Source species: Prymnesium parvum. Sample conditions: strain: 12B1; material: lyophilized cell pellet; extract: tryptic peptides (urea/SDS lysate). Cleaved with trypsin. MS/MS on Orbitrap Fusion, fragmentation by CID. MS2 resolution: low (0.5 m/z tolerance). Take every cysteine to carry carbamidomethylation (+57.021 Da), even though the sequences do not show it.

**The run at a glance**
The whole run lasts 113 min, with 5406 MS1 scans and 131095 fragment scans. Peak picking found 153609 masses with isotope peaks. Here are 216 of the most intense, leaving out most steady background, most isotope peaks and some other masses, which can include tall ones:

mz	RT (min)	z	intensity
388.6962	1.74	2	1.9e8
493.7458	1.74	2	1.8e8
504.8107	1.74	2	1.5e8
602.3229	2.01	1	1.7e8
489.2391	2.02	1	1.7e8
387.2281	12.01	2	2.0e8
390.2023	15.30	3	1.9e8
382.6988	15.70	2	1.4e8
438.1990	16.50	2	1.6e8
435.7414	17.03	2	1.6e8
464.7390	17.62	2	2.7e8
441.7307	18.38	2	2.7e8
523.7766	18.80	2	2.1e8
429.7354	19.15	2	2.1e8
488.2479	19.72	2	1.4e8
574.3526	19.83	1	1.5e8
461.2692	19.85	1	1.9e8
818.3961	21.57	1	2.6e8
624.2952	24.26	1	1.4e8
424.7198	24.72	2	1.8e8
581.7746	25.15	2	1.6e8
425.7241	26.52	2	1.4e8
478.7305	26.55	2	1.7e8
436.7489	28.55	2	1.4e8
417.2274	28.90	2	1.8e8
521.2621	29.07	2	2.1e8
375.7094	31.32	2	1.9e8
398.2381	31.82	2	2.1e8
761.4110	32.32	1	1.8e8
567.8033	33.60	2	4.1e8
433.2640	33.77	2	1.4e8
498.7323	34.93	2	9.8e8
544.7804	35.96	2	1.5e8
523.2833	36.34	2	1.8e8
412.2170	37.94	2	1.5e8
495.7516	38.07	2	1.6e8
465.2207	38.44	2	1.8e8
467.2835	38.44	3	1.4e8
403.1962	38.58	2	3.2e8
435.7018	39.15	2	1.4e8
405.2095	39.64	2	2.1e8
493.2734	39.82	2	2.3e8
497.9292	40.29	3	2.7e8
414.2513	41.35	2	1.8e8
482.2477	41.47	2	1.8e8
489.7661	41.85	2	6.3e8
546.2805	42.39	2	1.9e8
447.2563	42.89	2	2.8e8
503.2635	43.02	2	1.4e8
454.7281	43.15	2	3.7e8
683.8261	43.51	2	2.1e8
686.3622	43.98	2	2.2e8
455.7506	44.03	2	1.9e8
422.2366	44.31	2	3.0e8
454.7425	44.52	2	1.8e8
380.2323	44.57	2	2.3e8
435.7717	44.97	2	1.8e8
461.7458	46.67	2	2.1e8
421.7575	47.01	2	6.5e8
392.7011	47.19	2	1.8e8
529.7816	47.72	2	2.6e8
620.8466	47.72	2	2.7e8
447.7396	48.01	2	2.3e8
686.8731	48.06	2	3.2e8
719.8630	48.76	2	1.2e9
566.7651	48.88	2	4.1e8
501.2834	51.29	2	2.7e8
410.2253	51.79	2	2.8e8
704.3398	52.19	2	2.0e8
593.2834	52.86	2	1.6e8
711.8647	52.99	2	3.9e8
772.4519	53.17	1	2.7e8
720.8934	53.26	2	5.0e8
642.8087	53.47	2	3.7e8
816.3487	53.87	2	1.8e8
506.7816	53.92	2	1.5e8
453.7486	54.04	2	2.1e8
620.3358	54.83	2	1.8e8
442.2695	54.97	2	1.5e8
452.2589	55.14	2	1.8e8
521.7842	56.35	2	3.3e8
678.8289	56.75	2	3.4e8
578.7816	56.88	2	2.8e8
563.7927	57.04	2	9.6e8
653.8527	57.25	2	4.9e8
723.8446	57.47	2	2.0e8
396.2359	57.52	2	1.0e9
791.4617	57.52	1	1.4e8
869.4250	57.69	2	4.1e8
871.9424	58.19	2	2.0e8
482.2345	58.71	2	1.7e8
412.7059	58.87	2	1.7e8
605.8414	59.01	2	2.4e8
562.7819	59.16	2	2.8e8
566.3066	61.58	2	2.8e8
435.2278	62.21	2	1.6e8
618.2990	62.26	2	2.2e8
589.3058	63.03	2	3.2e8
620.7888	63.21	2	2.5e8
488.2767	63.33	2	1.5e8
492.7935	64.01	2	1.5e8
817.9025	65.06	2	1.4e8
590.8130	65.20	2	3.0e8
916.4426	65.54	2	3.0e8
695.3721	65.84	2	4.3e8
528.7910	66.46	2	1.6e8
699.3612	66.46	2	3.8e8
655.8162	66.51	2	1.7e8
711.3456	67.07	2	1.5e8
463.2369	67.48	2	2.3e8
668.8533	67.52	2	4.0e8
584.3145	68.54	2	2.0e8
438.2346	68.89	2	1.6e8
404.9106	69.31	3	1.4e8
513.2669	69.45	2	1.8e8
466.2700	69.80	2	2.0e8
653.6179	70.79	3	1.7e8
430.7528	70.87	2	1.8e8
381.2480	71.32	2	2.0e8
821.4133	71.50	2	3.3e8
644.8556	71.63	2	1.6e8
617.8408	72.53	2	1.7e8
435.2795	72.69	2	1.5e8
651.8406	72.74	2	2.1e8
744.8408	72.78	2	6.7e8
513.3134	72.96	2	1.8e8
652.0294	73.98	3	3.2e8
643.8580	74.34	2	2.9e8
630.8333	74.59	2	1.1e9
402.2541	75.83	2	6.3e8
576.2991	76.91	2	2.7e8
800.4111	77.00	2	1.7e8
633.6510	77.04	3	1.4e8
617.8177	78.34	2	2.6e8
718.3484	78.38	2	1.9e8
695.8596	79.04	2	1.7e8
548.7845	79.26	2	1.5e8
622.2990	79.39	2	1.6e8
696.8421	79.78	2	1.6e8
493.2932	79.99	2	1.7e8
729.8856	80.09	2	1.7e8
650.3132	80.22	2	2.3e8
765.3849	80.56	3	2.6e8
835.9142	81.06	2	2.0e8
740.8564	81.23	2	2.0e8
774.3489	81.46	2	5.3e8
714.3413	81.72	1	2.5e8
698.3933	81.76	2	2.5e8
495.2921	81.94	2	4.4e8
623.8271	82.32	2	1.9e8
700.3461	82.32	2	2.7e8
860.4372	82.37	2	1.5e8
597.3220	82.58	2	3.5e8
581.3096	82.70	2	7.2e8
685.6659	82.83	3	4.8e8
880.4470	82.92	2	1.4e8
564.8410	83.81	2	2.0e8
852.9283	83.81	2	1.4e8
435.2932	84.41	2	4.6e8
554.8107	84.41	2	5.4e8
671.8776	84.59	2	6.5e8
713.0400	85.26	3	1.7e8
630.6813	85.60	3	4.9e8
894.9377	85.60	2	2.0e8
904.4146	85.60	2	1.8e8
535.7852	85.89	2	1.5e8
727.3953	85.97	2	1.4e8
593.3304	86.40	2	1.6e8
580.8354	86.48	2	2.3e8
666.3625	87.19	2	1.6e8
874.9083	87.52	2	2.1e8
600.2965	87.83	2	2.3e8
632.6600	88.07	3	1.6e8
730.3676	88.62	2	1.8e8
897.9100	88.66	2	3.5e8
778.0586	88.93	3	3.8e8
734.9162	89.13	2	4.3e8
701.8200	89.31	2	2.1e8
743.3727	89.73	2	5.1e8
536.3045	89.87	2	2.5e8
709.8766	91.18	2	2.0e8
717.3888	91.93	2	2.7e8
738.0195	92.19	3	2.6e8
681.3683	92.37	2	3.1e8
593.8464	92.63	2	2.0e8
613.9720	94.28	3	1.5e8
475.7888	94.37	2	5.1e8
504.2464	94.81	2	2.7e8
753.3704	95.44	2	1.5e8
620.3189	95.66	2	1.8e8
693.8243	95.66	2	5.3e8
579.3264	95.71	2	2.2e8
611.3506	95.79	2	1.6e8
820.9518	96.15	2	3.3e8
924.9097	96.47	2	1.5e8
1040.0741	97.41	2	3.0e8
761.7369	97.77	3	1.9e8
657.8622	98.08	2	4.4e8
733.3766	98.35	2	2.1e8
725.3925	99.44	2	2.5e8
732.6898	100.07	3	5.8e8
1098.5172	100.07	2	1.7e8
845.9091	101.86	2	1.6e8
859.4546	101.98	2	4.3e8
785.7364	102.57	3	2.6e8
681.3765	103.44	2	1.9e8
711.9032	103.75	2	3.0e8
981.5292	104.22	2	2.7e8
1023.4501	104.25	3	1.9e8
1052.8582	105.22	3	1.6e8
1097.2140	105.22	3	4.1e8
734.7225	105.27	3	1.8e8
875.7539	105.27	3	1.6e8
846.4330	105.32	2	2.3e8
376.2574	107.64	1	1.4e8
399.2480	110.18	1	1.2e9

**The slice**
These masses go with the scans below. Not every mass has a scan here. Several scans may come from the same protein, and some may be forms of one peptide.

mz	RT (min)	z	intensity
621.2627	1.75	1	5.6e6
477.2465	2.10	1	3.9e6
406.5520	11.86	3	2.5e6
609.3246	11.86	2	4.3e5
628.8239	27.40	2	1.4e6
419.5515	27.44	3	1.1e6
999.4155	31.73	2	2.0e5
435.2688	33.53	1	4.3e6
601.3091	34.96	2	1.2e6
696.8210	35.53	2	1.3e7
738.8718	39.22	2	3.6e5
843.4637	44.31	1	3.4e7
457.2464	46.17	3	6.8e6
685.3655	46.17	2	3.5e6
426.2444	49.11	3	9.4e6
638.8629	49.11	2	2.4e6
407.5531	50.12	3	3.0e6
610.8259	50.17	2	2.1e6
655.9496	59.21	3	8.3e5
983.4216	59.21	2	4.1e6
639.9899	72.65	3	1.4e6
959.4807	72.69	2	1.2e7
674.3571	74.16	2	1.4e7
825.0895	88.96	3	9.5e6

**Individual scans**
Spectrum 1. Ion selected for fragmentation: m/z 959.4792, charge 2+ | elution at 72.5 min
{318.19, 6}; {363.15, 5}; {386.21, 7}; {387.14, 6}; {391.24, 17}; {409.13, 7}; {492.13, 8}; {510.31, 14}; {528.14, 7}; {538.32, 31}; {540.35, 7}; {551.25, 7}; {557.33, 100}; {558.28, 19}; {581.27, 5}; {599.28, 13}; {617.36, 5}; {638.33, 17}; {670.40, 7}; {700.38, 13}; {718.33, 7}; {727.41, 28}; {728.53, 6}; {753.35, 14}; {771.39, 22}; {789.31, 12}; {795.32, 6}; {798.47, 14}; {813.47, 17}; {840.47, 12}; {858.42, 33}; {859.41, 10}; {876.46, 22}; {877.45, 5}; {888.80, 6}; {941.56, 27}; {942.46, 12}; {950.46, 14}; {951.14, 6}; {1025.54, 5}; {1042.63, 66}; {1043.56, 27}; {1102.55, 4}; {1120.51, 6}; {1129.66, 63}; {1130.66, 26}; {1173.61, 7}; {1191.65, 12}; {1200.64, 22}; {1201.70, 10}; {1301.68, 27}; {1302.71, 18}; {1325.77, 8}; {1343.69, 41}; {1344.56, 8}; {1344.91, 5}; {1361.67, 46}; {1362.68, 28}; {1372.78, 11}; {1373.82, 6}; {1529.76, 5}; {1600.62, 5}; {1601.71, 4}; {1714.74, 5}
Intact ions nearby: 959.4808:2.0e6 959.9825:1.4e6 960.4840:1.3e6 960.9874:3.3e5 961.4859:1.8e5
Proposed peptides:
  AATSGGTATASPFAGLPAANGK | 99%
Labelled peaks:
y3 318.19
y6 557.33
y7 670.40
y8 727.41
y9 798.47
y11 1042.63
y12 1129.66
y13 1200.64
y14 1301.68
y15 1372.78
b8 617.36
b9 718.33
b10 789.31
b11 876.46
b13 1120.51
b14 1191.65
b16 1361.67
b18 1529.76
b20 1714.74
y6-NH3 540.35
y11-NH3 1025.54
b7-H2O 528.14
b8-H2O 599.28
b9-H2O 700.38
b10-H2O 771.39
b11-H2O 858.42
b13-H2O 1102.55
b14-H2O 1173.61
b16-H2O 1343.69
prec-H2O 2+ 950.46
y6 iso1 558.28
y8 iso1 728.53
b11-H2O iso1 859.41
b11 iso1 877.45
y11 iso1 1043.56
y12 iso1 1130.66
y13 iso1 1201.70
y14 iso1 1302.71
b16-H2O iso1 1344.56
b16 iso1 1362.68
y15 iso1 1373.82

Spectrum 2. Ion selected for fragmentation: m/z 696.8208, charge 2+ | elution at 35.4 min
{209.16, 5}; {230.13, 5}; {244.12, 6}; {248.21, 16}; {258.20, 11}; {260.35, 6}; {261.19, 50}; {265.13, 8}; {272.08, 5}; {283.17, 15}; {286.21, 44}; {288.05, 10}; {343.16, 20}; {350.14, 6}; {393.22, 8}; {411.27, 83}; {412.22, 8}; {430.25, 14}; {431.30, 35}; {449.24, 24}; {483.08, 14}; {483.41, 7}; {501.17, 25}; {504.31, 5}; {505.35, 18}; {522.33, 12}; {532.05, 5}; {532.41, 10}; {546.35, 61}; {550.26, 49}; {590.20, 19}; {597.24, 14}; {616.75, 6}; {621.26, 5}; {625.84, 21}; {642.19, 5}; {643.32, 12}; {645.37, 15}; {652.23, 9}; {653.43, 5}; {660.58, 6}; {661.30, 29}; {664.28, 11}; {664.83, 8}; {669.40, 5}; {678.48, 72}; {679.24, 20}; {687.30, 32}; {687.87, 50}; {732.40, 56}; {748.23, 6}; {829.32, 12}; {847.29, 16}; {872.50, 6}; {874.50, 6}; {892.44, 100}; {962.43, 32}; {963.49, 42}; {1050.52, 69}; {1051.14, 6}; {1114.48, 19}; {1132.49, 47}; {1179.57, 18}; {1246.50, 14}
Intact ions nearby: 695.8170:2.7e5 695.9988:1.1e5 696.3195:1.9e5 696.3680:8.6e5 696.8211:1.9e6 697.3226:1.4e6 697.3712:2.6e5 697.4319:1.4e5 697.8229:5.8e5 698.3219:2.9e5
Proposed peptides:
  AAAESACSVDGINK | 99%
Labelled peaks:
y2 261.19
y4 431.30
y5 546.35
y6 645.37
y7 732.40
y8 892.44
y9 963.49
y10 1050.52
y11 1179.57
y11 2+ 590.20
y12 2+ 625.84
b4 343.16
b5 430.25
b6 501.17
b7 661.30
b8 748.23
b9 847.29
b10 962.43
b12 1132.49
b13 1246.50
y2-NH3 244.12
y8-H2O 874.50
b7-H2O 643.32
b9-H2O 829.32
b12-H2O 1114.48
prec-H2O 2+ 687.87

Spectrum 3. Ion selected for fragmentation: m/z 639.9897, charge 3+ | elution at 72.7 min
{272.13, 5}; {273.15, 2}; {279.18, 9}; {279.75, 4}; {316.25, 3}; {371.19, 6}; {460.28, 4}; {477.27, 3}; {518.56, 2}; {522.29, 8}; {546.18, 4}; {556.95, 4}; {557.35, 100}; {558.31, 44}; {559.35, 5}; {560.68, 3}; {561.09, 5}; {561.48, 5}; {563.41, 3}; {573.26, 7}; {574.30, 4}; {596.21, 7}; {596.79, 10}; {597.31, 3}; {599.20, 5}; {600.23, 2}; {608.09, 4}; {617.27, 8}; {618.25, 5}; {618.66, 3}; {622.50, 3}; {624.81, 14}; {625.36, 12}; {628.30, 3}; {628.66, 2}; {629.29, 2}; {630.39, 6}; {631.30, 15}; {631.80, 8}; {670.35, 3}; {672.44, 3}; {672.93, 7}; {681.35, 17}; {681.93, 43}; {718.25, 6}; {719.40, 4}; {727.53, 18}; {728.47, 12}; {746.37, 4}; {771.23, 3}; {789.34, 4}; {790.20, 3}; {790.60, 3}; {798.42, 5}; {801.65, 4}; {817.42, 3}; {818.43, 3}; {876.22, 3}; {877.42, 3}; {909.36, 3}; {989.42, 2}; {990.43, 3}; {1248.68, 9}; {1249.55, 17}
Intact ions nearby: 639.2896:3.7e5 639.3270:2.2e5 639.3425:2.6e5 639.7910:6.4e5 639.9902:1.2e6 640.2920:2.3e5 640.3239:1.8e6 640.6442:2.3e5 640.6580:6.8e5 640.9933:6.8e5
Same neutral mass as scan 1, at another charge and at about the same time. Recurring here: scan 1's b8, b9, b10, y6, y7, y8 and y9.
Proposed peptides:
  AATSGGTATASPFAGLPAANGK | 90%
Labelled peaks:
y5 460.28
y6 557.35
y6 2+ 279.18
y7 670.35
y8 727.53
y9 798.42
b7 546.18
b8 617.27
b9 718.25
b10 789.34
b15 1248.68
b15 2+ 624.81
b16 2+ 681.35
y6 iso1 558.31

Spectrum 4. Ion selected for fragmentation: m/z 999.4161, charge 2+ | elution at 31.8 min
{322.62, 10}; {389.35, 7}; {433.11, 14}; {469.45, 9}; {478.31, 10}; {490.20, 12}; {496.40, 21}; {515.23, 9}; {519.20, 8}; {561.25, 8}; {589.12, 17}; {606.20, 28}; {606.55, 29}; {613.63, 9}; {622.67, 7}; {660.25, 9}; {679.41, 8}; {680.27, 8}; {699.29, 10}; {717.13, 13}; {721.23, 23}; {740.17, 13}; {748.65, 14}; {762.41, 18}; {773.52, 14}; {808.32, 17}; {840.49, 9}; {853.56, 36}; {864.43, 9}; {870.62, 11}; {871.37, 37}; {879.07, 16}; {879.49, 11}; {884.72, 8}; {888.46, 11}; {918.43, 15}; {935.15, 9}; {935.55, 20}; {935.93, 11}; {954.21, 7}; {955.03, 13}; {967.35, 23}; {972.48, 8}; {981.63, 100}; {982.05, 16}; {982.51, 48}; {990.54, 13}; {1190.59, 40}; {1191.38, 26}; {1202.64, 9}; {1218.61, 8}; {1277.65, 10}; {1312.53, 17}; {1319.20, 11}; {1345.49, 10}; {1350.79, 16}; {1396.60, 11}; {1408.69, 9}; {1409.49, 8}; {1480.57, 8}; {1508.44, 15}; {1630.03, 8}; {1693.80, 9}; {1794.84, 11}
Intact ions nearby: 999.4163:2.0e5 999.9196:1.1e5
Proposed peptides:
  AAVDSGM[+15.9949]CPNDM[+15.9949]QVGQTGK | 99%
Labelled peaks:
y4 433.11
y5 490.20
y6 589.12
y7 717.13
y8 864.43
y11 1190.59
y16 2+ 879.07
b8 808.32
b14 1508.44
b16 1693.80
b17 1794.84
y7-H2O 699.29
y18-H2O 2+ 955.03
prec-H2O 2+ 990.54

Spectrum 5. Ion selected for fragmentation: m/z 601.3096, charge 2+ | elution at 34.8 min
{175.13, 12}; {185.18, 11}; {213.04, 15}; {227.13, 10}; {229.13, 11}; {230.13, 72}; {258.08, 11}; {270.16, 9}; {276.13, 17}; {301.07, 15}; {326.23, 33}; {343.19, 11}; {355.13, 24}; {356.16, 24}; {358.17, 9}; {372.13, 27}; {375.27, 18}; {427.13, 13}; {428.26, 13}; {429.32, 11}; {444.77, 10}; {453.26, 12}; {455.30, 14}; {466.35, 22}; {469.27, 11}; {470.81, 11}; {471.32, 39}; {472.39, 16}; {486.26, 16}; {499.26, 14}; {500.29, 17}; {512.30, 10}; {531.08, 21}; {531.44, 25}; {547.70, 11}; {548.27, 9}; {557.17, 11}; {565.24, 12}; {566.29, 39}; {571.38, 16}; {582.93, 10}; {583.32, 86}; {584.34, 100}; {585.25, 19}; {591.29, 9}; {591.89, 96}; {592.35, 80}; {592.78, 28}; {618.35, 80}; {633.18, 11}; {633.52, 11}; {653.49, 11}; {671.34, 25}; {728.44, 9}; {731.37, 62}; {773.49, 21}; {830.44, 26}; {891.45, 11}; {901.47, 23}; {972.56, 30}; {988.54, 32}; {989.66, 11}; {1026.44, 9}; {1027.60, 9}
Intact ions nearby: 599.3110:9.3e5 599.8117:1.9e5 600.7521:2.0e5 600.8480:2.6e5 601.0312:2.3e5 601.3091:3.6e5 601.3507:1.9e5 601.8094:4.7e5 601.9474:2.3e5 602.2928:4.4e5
Proposed peptides:
  TQAAVLSPSDGR | 99%
Labelled peaks:
y1 175.13
y6 618.35
y7 731.37
y8 830.44
y9 901.47
y10 972.56
b2 230.13
b3 301.07
b4 372.13
b5 471.32
b6 584.34
b7 671.34
b2-NH3 213.04
b4-NH3 355.13
b5-H2O 453.26
b6-H2O 566.29
prec-H2O 2+ 591.89
b5 iso1 472.39
b6 iso1 585.25

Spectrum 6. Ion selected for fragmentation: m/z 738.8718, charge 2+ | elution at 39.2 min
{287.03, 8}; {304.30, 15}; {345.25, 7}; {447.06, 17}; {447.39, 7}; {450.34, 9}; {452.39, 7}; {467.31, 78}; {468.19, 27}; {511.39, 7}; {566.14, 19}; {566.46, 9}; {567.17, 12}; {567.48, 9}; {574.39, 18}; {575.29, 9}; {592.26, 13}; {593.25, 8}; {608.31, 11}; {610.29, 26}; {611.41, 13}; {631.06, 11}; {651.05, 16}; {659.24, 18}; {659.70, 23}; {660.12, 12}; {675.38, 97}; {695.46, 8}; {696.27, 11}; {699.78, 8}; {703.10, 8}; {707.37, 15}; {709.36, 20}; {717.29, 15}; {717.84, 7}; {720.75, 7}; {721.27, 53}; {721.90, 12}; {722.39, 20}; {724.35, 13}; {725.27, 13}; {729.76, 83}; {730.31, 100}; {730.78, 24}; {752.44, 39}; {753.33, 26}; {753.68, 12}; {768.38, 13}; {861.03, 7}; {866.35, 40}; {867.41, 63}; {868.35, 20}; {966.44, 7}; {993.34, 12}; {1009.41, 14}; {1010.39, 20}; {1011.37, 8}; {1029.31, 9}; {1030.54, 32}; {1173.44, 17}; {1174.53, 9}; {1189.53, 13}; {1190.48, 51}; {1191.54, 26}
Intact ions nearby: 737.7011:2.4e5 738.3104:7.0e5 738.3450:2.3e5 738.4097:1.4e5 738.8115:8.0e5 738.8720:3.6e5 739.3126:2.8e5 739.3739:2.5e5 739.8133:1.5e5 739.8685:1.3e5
Proposed peptides:
  ASGASHVVAASSAFSK | 99%
Labelled peaks:
y4 452.39
y8 768.38
y9 867.41
y10 966.44
y12 1190.48
b4 287.03
b6 511.39
b7 610.29
b8 709.36
y6-H2O 608.31
b7-H2O 592.26
prec-H2O 2+ 730.31
b7 iso1 611.41
y9 iso1 868.35
y12 iso1 1191.54

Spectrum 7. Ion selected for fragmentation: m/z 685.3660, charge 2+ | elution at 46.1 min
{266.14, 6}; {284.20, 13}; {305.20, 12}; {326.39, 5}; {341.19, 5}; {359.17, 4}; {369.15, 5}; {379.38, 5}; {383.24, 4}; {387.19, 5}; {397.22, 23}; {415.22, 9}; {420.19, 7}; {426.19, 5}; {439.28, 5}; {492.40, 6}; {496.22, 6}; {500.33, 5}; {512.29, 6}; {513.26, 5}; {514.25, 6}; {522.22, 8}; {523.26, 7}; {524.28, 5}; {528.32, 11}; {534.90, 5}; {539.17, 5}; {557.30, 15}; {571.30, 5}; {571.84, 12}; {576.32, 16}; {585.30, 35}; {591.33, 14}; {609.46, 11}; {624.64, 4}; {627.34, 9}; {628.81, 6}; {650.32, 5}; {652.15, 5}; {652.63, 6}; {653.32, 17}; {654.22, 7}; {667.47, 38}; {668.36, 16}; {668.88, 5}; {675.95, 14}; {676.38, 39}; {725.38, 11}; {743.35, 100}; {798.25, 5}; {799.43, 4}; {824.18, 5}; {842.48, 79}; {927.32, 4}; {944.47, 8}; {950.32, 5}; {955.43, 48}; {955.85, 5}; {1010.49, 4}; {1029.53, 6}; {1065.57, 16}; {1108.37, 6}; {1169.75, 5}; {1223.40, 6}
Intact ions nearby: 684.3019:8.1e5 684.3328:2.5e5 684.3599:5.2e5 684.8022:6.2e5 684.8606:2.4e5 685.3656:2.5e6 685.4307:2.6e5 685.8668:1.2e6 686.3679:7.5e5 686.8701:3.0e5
Proposed peptides:
  LSTILVGEHDGTK | 99%
Labelled peaks:
y3 305.20
y4 420.19
y5 557.30
y7 743.35
y8 842.48
y9 955.43
y10 2+ 534.90
y11 1169.75
y11 2+ 585.30
y12 2+ 628.81
b4 415.22
b5 528.32
b6 627.34
b10 1065.57
y5-H2O 539.17
y7-H2O 725.38
y11-H2O 2+ 576.32
b3-H2O 284.20
b4-H2O 397.22
b6-H2O 609.46
a4 387.19
a5 500.33
prec-H2O 2+ 676.38

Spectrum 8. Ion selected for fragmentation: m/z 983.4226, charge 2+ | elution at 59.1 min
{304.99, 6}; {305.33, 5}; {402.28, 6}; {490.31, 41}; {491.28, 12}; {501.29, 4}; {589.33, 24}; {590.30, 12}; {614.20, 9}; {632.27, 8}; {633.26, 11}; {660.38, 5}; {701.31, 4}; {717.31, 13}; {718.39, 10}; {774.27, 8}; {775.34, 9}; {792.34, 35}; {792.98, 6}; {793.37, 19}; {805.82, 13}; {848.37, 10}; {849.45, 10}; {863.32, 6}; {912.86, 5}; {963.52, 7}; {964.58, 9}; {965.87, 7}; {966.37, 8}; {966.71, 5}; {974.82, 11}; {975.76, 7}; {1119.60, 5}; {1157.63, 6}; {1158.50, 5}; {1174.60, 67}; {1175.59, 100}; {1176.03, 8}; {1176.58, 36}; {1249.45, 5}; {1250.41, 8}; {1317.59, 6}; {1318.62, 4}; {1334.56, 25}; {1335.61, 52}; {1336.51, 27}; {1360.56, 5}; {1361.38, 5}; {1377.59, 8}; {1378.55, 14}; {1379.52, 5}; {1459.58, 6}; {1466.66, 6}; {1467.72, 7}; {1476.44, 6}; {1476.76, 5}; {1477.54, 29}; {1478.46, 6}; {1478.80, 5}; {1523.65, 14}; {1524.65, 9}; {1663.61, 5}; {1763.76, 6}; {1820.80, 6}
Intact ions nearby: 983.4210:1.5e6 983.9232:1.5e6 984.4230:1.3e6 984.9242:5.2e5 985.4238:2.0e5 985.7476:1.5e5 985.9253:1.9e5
Relative to scan 4, this peptide measures about 31.99 Da lighter. The peaks in common include scan 4's y5, y6 and y7. Moved by the same mass: that scan's b14 to 1476.44.
Proposed peptides:
  AAVDSGMCPNDMQVGQTGK | 99%
Labelled peaks:
y3 305.33
y5 490.31
y6 589.33
y7 717.31
y8 848.37
y9 963.52
y11 1174.60
y12 1334.56
y15 2+ 805.82
b6 501.29
b7 632.27
b8 792.34
b12 1249.45
b13 1377.59
b14 1476.44
y11-NH3 1157.63
y12-NH3 1317.59
b7-H2O 614.20
b8-H2O 774.27
b13-NH3 1360.56
b14-NH3 1459.58
y5 iso1 491.28
y6 iso1 590.30
y12-NH3 iso1 1318.62

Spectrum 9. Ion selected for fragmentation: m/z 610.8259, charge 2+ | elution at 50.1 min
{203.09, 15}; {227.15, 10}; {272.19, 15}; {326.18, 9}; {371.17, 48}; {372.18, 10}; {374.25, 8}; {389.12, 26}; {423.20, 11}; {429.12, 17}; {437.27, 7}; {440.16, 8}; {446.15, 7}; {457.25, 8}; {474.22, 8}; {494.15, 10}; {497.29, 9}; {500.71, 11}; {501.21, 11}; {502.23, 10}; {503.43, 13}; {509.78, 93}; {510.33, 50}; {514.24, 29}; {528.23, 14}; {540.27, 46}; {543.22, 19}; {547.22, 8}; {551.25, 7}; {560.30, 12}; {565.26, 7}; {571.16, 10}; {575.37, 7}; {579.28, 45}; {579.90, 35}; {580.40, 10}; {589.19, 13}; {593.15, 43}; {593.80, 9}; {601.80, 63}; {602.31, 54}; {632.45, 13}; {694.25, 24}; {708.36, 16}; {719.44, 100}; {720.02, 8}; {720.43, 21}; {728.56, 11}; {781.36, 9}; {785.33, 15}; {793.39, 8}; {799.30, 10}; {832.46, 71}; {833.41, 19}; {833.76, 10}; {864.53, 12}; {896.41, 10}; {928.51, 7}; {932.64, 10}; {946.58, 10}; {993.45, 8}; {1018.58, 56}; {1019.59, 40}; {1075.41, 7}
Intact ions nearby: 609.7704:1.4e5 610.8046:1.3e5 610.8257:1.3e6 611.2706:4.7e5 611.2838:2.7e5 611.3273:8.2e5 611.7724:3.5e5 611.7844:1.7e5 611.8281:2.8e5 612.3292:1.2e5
Proposed peptides:
  TTWLSEEVKK | 99%
Labelled peaks:
y3 374.25
y4 503.43
y5 632.45
y6 719.44
y7 832.46
y8 1018.58
y8 2+ 509.78
y9 2+ 560.30
b2 203.09
b3 389.12
b4 502.23
b5 589.19
b8 946.58
y9-H2O 2+ 551.25
b3-H2O 371.17
b8-H2O 928.51
a4 474.22
prec-H2O 2+ 601.80
b3-H2O iso1 372.18
y7 iso1 833.41
y8 iso1 1019.59

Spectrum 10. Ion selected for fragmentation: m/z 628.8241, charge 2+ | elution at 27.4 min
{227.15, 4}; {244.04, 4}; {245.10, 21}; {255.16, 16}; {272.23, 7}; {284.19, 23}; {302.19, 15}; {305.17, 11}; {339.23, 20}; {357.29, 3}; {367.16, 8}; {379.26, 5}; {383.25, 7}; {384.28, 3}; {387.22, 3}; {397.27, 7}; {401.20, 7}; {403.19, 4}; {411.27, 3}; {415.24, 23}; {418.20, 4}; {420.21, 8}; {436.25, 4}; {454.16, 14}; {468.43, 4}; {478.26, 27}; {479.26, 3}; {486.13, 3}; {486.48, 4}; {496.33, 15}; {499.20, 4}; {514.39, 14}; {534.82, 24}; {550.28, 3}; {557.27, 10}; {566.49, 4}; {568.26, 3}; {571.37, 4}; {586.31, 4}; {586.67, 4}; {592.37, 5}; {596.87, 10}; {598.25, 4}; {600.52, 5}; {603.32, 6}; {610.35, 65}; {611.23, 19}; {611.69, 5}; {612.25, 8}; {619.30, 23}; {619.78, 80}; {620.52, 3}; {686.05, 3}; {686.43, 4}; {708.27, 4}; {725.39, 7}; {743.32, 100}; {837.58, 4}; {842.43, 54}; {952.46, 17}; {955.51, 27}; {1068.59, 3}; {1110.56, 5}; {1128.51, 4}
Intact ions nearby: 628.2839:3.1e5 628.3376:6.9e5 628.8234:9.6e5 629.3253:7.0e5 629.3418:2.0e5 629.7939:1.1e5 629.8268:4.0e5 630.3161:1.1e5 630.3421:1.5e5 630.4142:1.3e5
Compared with scan 7, this peptide measures about 113.08 Da lighter. Shared peaks include that scan's y3, y4, y5, y7, y8, y9 and y10 2+. Shifted by that mass: that scan's b4 to 302.19 (b3 here), b5 to 415.24 (b4 here), b6 to 514.39 (b5 here), b10 to 952.46 (b9 here).
Proposed peptides:
  STILVGEHDGTK | 99%
Labelled peaks:
y3 305.17
y4 420.21
y5 557.27
y6 686.43
y7 743.32
y8 842.43
y9 955.51
y9 2+ 478.26
y10 1068.59
y10 2+ 534.82
b3 302.19
b4 415.24
b5 514.39
b6 571.37
b8 837.58
b9 952.46
b11 1110.56
y4-NH3 403.19
y7-H2O 725.39
b3-H2O 284.19
b4-H2O 397.27
b5-H2O 496.33
a4 387.22
prec-H2O 2+ 619.78

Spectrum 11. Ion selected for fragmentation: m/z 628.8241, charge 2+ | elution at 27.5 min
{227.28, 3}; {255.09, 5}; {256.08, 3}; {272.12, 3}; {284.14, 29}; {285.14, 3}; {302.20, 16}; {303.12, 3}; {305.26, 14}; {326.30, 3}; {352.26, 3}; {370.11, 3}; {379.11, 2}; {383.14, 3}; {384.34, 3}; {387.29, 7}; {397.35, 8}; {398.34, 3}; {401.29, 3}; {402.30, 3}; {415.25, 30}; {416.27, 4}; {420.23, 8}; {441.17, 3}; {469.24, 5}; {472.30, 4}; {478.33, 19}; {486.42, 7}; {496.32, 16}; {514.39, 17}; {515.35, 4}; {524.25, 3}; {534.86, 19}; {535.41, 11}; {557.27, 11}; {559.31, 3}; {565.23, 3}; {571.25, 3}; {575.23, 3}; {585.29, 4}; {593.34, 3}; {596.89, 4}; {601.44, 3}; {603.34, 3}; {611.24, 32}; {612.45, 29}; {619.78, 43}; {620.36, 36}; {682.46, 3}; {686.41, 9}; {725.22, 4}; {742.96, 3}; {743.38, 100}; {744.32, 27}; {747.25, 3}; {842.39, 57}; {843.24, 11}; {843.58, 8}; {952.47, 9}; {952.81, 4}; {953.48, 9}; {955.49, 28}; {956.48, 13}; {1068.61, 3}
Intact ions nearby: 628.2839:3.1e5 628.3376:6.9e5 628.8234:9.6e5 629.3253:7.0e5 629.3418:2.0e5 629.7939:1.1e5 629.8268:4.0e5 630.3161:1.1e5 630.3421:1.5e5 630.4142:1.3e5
The same precursor as scan 10 and at about the same time. The peaks in common include scan 10's y5, y6, y7, y8, y9, y9 2+, y10 and y10 2+.
Proposed peptides:
  STILVGEHDGTK | 99%
Labelled peaks:
y3 305.26
y4 420.23
y5 557.27
y6 686.41
y7 743.38
y8 842.39
y9 955.49
y9 2+ 478.33
y10 1068.61
y10 2+ 534.86
y11 2+ 585.29
b3 302.20
b4 415.25
b5 514.39
b6 571.25
b9 952.47
b3-H2O 284.14
b4-H2O 397.35
b5-H2O 496.32
b7-H2O 682.46
a4 387.29
a5 486.42
prec-H2O 2+ 619.78
b4 iso1 416.27
b5 iso1 515.35
y7 iso1 744.32
y8 iso1 843.24
y9 iso1 956.48

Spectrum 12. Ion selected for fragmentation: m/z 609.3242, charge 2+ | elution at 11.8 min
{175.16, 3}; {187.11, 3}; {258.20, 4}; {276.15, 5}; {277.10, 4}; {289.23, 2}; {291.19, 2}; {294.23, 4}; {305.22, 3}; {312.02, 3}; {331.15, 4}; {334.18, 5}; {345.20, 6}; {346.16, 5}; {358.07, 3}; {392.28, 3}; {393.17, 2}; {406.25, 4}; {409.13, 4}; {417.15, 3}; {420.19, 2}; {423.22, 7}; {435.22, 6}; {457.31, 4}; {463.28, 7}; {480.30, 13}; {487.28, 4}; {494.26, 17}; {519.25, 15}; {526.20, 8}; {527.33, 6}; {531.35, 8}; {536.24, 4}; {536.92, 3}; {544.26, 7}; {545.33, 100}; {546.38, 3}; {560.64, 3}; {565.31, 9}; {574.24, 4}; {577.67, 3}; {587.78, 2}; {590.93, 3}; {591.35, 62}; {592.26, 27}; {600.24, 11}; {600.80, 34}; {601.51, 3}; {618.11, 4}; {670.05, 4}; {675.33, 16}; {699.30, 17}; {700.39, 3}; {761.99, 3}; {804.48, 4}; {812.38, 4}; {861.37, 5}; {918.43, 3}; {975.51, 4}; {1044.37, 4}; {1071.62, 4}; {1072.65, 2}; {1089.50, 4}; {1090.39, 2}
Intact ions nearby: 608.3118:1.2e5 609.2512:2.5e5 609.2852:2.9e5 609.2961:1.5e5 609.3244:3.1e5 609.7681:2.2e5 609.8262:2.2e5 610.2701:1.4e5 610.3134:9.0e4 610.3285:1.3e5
Proposed peptides:
  KSDRPDLTSAK | 95%
Labelled peaks:
y3 305.22
y4 406.25
y5 519.25
y10 1089.50
y10 2+ 545.33
b3 331.15
b4 487.28
b6 699.30
b7 812.38
prec-H2O 2+ 600.24
b6 iso1 700.39
y10 iso1 1090.39

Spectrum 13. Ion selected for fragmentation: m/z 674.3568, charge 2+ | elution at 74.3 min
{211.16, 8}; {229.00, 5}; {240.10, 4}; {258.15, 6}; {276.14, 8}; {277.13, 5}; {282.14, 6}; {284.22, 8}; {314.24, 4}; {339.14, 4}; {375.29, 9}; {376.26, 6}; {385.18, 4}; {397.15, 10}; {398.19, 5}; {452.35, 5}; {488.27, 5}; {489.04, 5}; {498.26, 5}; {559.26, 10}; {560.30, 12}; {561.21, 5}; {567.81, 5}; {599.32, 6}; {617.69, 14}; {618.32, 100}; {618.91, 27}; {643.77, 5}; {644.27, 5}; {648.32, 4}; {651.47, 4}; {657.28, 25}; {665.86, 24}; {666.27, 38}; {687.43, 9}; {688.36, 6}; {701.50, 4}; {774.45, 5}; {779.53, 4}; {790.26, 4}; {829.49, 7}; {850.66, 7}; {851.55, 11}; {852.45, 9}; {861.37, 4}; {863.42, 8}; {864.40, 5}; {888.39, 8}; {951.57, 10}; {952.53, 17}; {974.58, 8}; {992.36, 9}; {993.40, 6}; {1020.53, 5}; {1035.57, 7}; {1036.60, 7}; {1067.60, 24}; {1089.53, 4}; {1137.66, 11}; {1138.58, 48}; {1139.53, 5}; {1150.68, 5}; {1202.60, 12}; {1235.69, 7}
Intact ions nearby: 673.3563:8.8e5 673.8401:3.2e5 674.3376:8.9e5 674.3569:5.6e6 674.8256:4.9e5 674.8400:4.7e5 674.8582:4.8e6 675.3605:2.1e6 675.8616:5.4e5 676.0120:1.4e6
Proposed peptides:
  LPADTYQALVEK | 99%
Labelled peaks:
y2 276.14
y3 375.29
y4 488.27
y5 559.26
y6 687.43
y8 951.57
y10 1137.66
y11 2+ 618.32
b2 211.16
b3 282.14
b4 397.15
b5 498.26
y2-H2O 258.15
y10-H2O 2+ 560.30
prec-NH3 2+ 666.27

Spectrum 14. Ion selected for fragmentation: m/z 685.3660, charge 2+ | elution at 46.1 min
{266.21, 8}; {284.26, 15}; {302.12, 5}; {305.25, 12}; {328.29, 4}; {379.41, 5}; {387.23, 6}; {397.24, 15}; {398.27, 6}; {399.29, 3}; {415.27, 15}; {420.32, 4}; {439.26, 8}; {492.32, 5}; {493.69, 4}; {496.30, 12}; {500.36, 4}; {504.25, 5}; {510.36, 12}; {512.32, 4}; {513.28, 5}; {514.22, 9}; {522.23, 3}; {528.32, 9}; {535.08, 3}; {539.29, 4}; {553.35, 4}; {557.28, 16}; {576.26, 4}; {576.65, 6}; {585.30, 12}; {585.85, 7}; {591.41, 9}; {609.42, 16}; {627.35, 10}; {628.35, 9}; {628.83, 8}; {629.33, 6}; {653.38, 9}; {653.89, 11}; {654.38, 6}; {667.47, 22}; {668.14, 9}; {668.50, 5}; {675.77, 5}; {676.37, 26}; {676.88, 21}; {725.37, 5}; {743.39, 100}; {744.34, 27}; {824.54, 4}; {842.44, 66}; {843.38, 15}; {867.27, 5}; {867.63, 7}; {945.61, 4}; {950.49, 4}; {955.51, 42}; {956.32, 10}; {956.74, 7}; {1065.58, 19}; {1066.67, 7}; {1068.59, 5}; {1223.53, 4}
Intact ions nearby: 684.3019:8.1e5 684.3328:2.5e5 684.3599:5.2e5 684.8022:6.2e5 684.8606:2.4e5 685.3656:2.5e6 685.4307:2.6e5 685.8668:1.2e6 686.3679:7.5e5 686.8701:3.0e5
The same precursor as scan 7 and at about the same time. Recurring here: that scan's y3, y4, y5, y7, y8, y9, y11 2+ and y12 2+.
Proposed peptides:
  LSTILVGEHDGTK | 99%
Labelled peaks:
y3 305.25
y4 420.32
y5 557.28
y7 743.39
y8 842.44
y9 955.51
y10 1068.59
y11 2+ 585.30
y12 2+ 628.83
b3 302.12
b4 415.27
b5 528.32
b6 627.35
b9 950.49
b10 1065.58
b12 1223.53
y5-H2O 539.29
y7-H2O 725.37
y8-H2O 824.54
b3-H2O 284.26
b4-H2O 397.24
b5-H2O 510.36
b6-H2O 609.42
a4 387.23
a5 500.36
prec-H2O 2+ 676.37
y7 iso1 744.34
y8 iso1 843.38
y9 iso1 956.32
b10 iso1 1066.67

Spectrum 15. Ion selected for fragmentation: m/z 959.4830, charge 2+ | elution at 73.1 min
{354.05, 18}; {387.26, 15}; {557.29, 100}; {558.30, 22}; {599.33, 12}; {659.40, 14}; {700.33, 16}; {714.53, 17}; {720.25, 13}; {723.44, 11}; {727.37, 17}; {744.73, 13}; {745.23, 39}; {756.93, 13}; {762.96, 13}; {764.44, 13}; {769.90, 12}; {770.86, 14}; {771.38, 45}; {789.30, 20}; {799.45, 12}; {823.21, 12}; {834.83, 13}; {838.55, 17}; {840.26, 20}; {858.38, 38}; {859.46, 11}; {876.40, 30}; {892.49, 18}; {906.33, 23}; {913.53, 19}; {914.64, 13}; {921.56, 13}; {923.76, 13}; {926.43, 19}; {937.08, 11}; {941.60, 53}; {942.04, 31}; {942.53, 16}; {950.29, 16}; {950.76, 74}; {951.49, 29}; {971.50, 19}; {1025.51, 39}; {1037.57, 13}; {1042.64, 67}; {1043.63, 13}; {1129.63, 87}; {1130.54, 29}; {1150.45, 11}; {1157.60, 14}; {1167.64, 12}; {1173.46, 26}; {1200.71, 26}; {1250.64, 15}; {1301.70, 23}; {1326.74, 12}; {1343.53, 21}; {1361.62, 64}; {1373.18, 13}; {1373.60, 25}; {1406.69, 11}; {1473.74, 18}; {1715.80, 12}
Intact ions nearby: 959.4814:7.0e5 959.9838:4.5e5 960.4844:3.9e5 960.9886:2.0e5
The same neutral mass as scan 3, in a different charge state and at about the same time. The peaks in common include scan 3's b10, y6 and y8.
Proposed peptides:
  AATSGGTATASPFAGLPAANGK | 90%
Labelled peaks:
y6 557.29
y8 727.37
y11 1042.64
y12 1129.63
y13 1200.71
y14 1301.70
y16 1473.74
b10 789.30
b11 876.40
b16 1361.62
y11-NH3 1025.51
b8-H2O 599.33
b9-H2O 700.33
b10-H2O 771.38
b11-H2O 858.38
b14-H2O 1173.46
prec-H2O 2+ 950.76
y6 iso1 558.30
b11-H2O iso1 859.46
y11 iso1 1043.63
y12 iso1 1130.54

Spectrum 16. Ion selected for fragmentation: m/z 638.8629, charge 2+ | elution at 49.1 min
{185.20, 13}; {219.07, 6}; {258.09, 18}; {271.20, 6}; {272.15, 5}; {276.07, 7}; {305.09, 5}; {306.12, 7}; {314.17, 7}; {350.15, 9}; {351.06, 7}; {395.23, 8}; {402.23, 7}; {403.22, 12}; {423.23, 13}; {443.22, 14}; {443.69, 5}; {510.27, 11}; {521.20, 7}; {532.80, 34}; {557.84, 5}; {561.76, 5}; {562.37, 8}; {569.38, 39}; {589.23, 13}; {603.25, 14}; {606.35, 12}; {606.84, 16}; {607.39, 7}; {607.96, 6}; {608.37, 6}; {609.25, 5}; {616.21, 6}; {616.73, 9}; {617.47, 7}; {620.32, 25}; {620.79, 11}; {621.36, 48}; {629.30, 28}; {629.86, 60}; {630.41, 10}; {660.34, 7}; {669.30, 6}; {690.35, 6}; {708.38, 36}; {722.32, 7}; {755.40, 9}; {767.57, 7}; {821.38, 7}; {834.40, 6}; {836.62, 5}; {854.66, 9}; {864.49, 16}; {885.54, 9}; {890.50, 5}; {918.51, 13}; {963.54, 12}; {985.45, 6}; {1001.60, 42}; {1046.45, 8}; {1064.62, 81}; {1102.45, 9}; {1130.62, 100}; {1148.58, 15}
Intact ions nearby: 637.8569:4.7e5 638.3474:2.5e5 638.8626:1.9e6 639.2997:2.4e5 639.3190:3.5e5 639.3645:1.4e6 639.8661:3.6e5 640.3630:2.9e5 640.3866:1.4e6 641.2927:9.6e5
Proposed peptides:
  VITVRPTSFEK | 99%
Labelled peaks:
y2 276.07
y3 423.23
y4 510.27
y5 2+ 306.12
y6 708.38
y7 864.49
y8 963.54
y9 1064.62
y9 2+ 532.80
b3 314.17
b5 569.38
b7 767.57
b8 854.66
b9 1001.60
b10 1130.62
y2-H2O 258.09
y6-H2O 690.35
b4-H2O 395.23
b8-H2O 836.62
a2 185.20
prec-H2O 2+ 629.86

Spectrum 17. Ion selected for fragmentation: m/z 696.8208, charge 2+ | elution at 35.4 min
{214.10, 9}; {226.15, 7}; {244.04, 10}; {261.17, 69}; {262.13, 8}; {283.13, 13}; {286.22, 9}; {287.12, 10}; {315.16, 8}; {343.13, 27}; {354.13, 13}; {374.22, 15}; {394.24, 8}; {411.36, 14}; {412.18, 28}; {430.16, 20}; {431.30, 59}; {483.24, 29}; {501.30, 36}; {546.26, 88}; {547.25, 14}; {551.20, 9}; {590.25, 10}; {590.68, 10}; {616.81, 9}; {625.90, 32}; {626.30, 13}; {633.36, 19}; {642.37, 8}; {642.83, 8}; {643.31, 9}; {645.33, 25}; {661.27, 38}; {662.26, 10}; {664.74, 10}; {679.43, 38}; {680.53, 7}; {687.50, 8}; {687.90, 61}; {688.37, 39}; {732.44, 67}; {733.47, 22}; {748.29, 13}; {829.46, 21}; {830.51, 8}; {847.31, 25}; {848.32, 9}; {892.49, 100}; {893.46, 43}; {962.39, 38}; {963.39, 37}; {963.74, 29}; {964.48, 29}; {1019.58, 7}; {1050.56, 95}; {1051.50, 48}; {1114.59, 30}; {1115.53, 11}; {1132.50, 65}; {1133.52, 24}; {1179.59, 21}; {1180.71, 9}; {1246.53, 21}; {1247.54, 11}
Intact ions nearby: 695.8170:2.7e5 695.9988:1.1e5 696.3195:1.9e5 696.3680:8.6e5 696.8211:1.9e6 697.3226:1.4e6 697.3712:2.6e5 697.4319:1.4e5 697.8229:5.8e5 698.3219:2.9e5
The same precursor as scan 2 and at about the same time. Shared peaks include that scan's y5, y6, y7, y8, y10, y11, y11 2+ and y12 2+.
Proposed peptides:
  AAAESACSVDGINK | 99%
Labelled peaks:
y2 261.17
y3 374.22
y4 431.30
y5 546.26
y6 645.33
y7 732.44
y8 892.49
y10 1050.56
y11 1179.59
y11 2+ 590.25
y12 2+ 625.90
b3 214.10
b4 343.13
b5 430.16
b6 501.30
b7 661.27
b8 748.29
b9 847.31
b10 962.39
b11 1019.58
b12 1132.50
b13 1246.53
y2-NH3 244.04
b5-H2O 412.18
b6-H2O 483.24
b7-H2O 643.31
b9-H2O 829.46
a4 315.16
prec-H2O 2+ 687.90
y5 iso1 547.25
b7 iso1 662.26
y7 iso1 733.47
b9-H2O iso1 830.51
b9 iso1 848.32
y8 iso1 893.46
y10 iso1 1051.50
b12 iso1 1133.52
y11 iso1 1180.71
b13 iso1 1247.54

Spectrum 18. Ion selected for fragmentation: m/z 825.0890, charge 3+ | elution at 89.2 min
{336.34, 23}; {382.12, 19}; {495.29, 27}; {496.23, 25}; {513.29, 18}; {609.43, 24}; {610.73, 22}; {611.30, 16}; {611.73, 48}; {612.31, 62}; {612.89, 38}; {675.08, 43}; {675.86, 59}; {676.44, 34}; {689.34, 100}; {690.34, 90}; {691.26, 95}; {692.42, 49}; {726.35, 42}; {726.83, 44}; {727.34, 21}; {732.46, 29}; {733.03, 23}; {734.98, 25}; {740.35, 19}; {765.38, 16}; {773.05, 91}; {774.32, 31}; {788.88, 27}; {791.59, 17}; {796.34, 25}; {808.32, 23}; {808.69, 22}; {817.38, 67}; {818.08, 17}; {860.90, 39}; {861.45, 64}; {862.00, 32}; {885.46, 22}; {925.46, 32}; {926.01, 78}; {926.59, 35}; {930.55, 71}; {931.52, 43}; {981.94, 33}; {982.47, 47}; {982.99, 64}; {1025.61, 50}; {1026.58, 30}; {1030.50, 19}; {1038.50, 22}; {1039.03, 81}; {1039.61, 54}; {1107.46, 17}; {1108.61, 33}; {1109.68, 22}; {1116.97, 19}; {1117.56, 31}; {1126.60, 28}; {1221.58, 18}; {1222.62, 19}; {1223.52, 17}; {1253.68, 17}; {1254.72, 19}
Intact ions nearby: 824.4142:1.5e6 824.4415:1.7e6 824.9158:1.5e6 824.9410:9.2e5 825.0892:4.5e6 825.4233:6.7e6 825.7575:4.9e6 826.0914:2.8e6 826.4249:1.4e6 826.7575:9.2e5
Proposed peptides: unknown

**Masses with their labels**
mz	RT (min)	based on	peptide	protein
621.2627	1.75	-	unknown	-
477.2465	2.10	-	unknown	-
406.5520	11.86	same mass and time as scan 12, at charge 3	KSDRPDLTSAK	Electron transfer flavoprotein subunit alpha (A0AB34K792)
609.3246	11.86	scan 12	KSDRPDLTSAK	Electron transfer flavoprotein subunit alpha (A0AB34K792)
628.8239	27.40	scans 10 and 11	STILVGEHDGTK	Electron transfer flavoprotein subunit alpha (A0AB34K792)
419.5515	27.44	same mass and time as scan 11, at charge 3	STILVGEHDGTK	Electron transfer flavoprotein subunit alpha (A0AB34K792)
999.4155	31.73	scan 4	AAVDSGM[+15.9949]CPNDM[+15.9949]QVGQTGK	Electron transfer flavoprotein subunit alpha (A0AB34K792)
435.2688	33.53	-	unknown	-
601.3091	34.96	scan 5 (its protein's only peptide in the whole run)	TQAAVLSPSDGR	C2 domain-containing protein (A0AB34JHH2) (rests on one peptide)
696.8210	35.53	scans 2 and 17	AAAESACSVDGINK	Electron transfer flavoprotein subunit alpha (A0AB34K792)
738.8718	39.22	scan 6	ASGASHVVAASSAFSK	Electron transfer flavoprotein subunit alpha (A0AB34K792)
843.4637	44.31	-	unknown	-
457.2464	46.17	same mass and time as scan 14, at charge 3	LSTILVGEHDGTK	Electron transfer flavoprotein subunit alpha (A0AB34K792)
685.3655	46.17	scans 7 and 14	LSTILVGEHDGTK	Electron transfer flavoprotein subunit alpha (A0AB34K792)
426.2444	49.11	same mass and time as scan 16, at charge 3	VITVRPTSFEK	Electron transfer flavoprotein subunit alpha (A0AB34K792)
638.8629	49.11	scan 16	VITVRPTSFEK	Electron transfer flavoprotein subunit alpha (A0AB34K792)
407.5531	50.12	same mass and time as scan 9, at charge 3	TTWLSEEVKK	Electron transfer flavoprotein subunit alpha (A0AB34K792)
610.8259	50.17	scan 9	TTWLSEEVKK	Electron transfer flavoprotein subunit alpha (A0AB34K792)
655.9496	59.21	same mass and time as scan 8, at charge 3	AAVDSGMCPNDMQVGQTGK	Electron transfer flavoprotein subunit alpha (A0AB34K792)
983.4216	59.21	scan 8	AAVDSGMCPNDMQVGQTGK	Electron transfer flavoprotein subunit alpha (A0AB34K792)
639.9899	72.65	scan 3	AATSGGTATASPFAGLPAANGK	Electron transfer flavoprotein subunit alpha (A0AB34K792)
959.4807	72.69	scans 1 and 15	AATSGGTATASPFAGLPAANGK	Electron transfer flavoprotein subunit alpha (A0AB34K792)
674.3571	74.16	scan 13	LPADTYQALVEK	Formate nitrite transporter (A0AB34KA63)
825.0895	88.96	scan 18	unknown	-

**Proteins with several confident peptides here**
- Scans 1, 2, 3, 4, 6, 7, 8, 9, 10, 11, 12, 14, 15, 16 and 17: 9 peptides of Electron transfer flavoprotein subunit alpha (AB1Y20_009893, A0AB34K792). These scans cover residues 10-22, 51-64, 91-106, 154-206 and 240-258 of its 322 residues.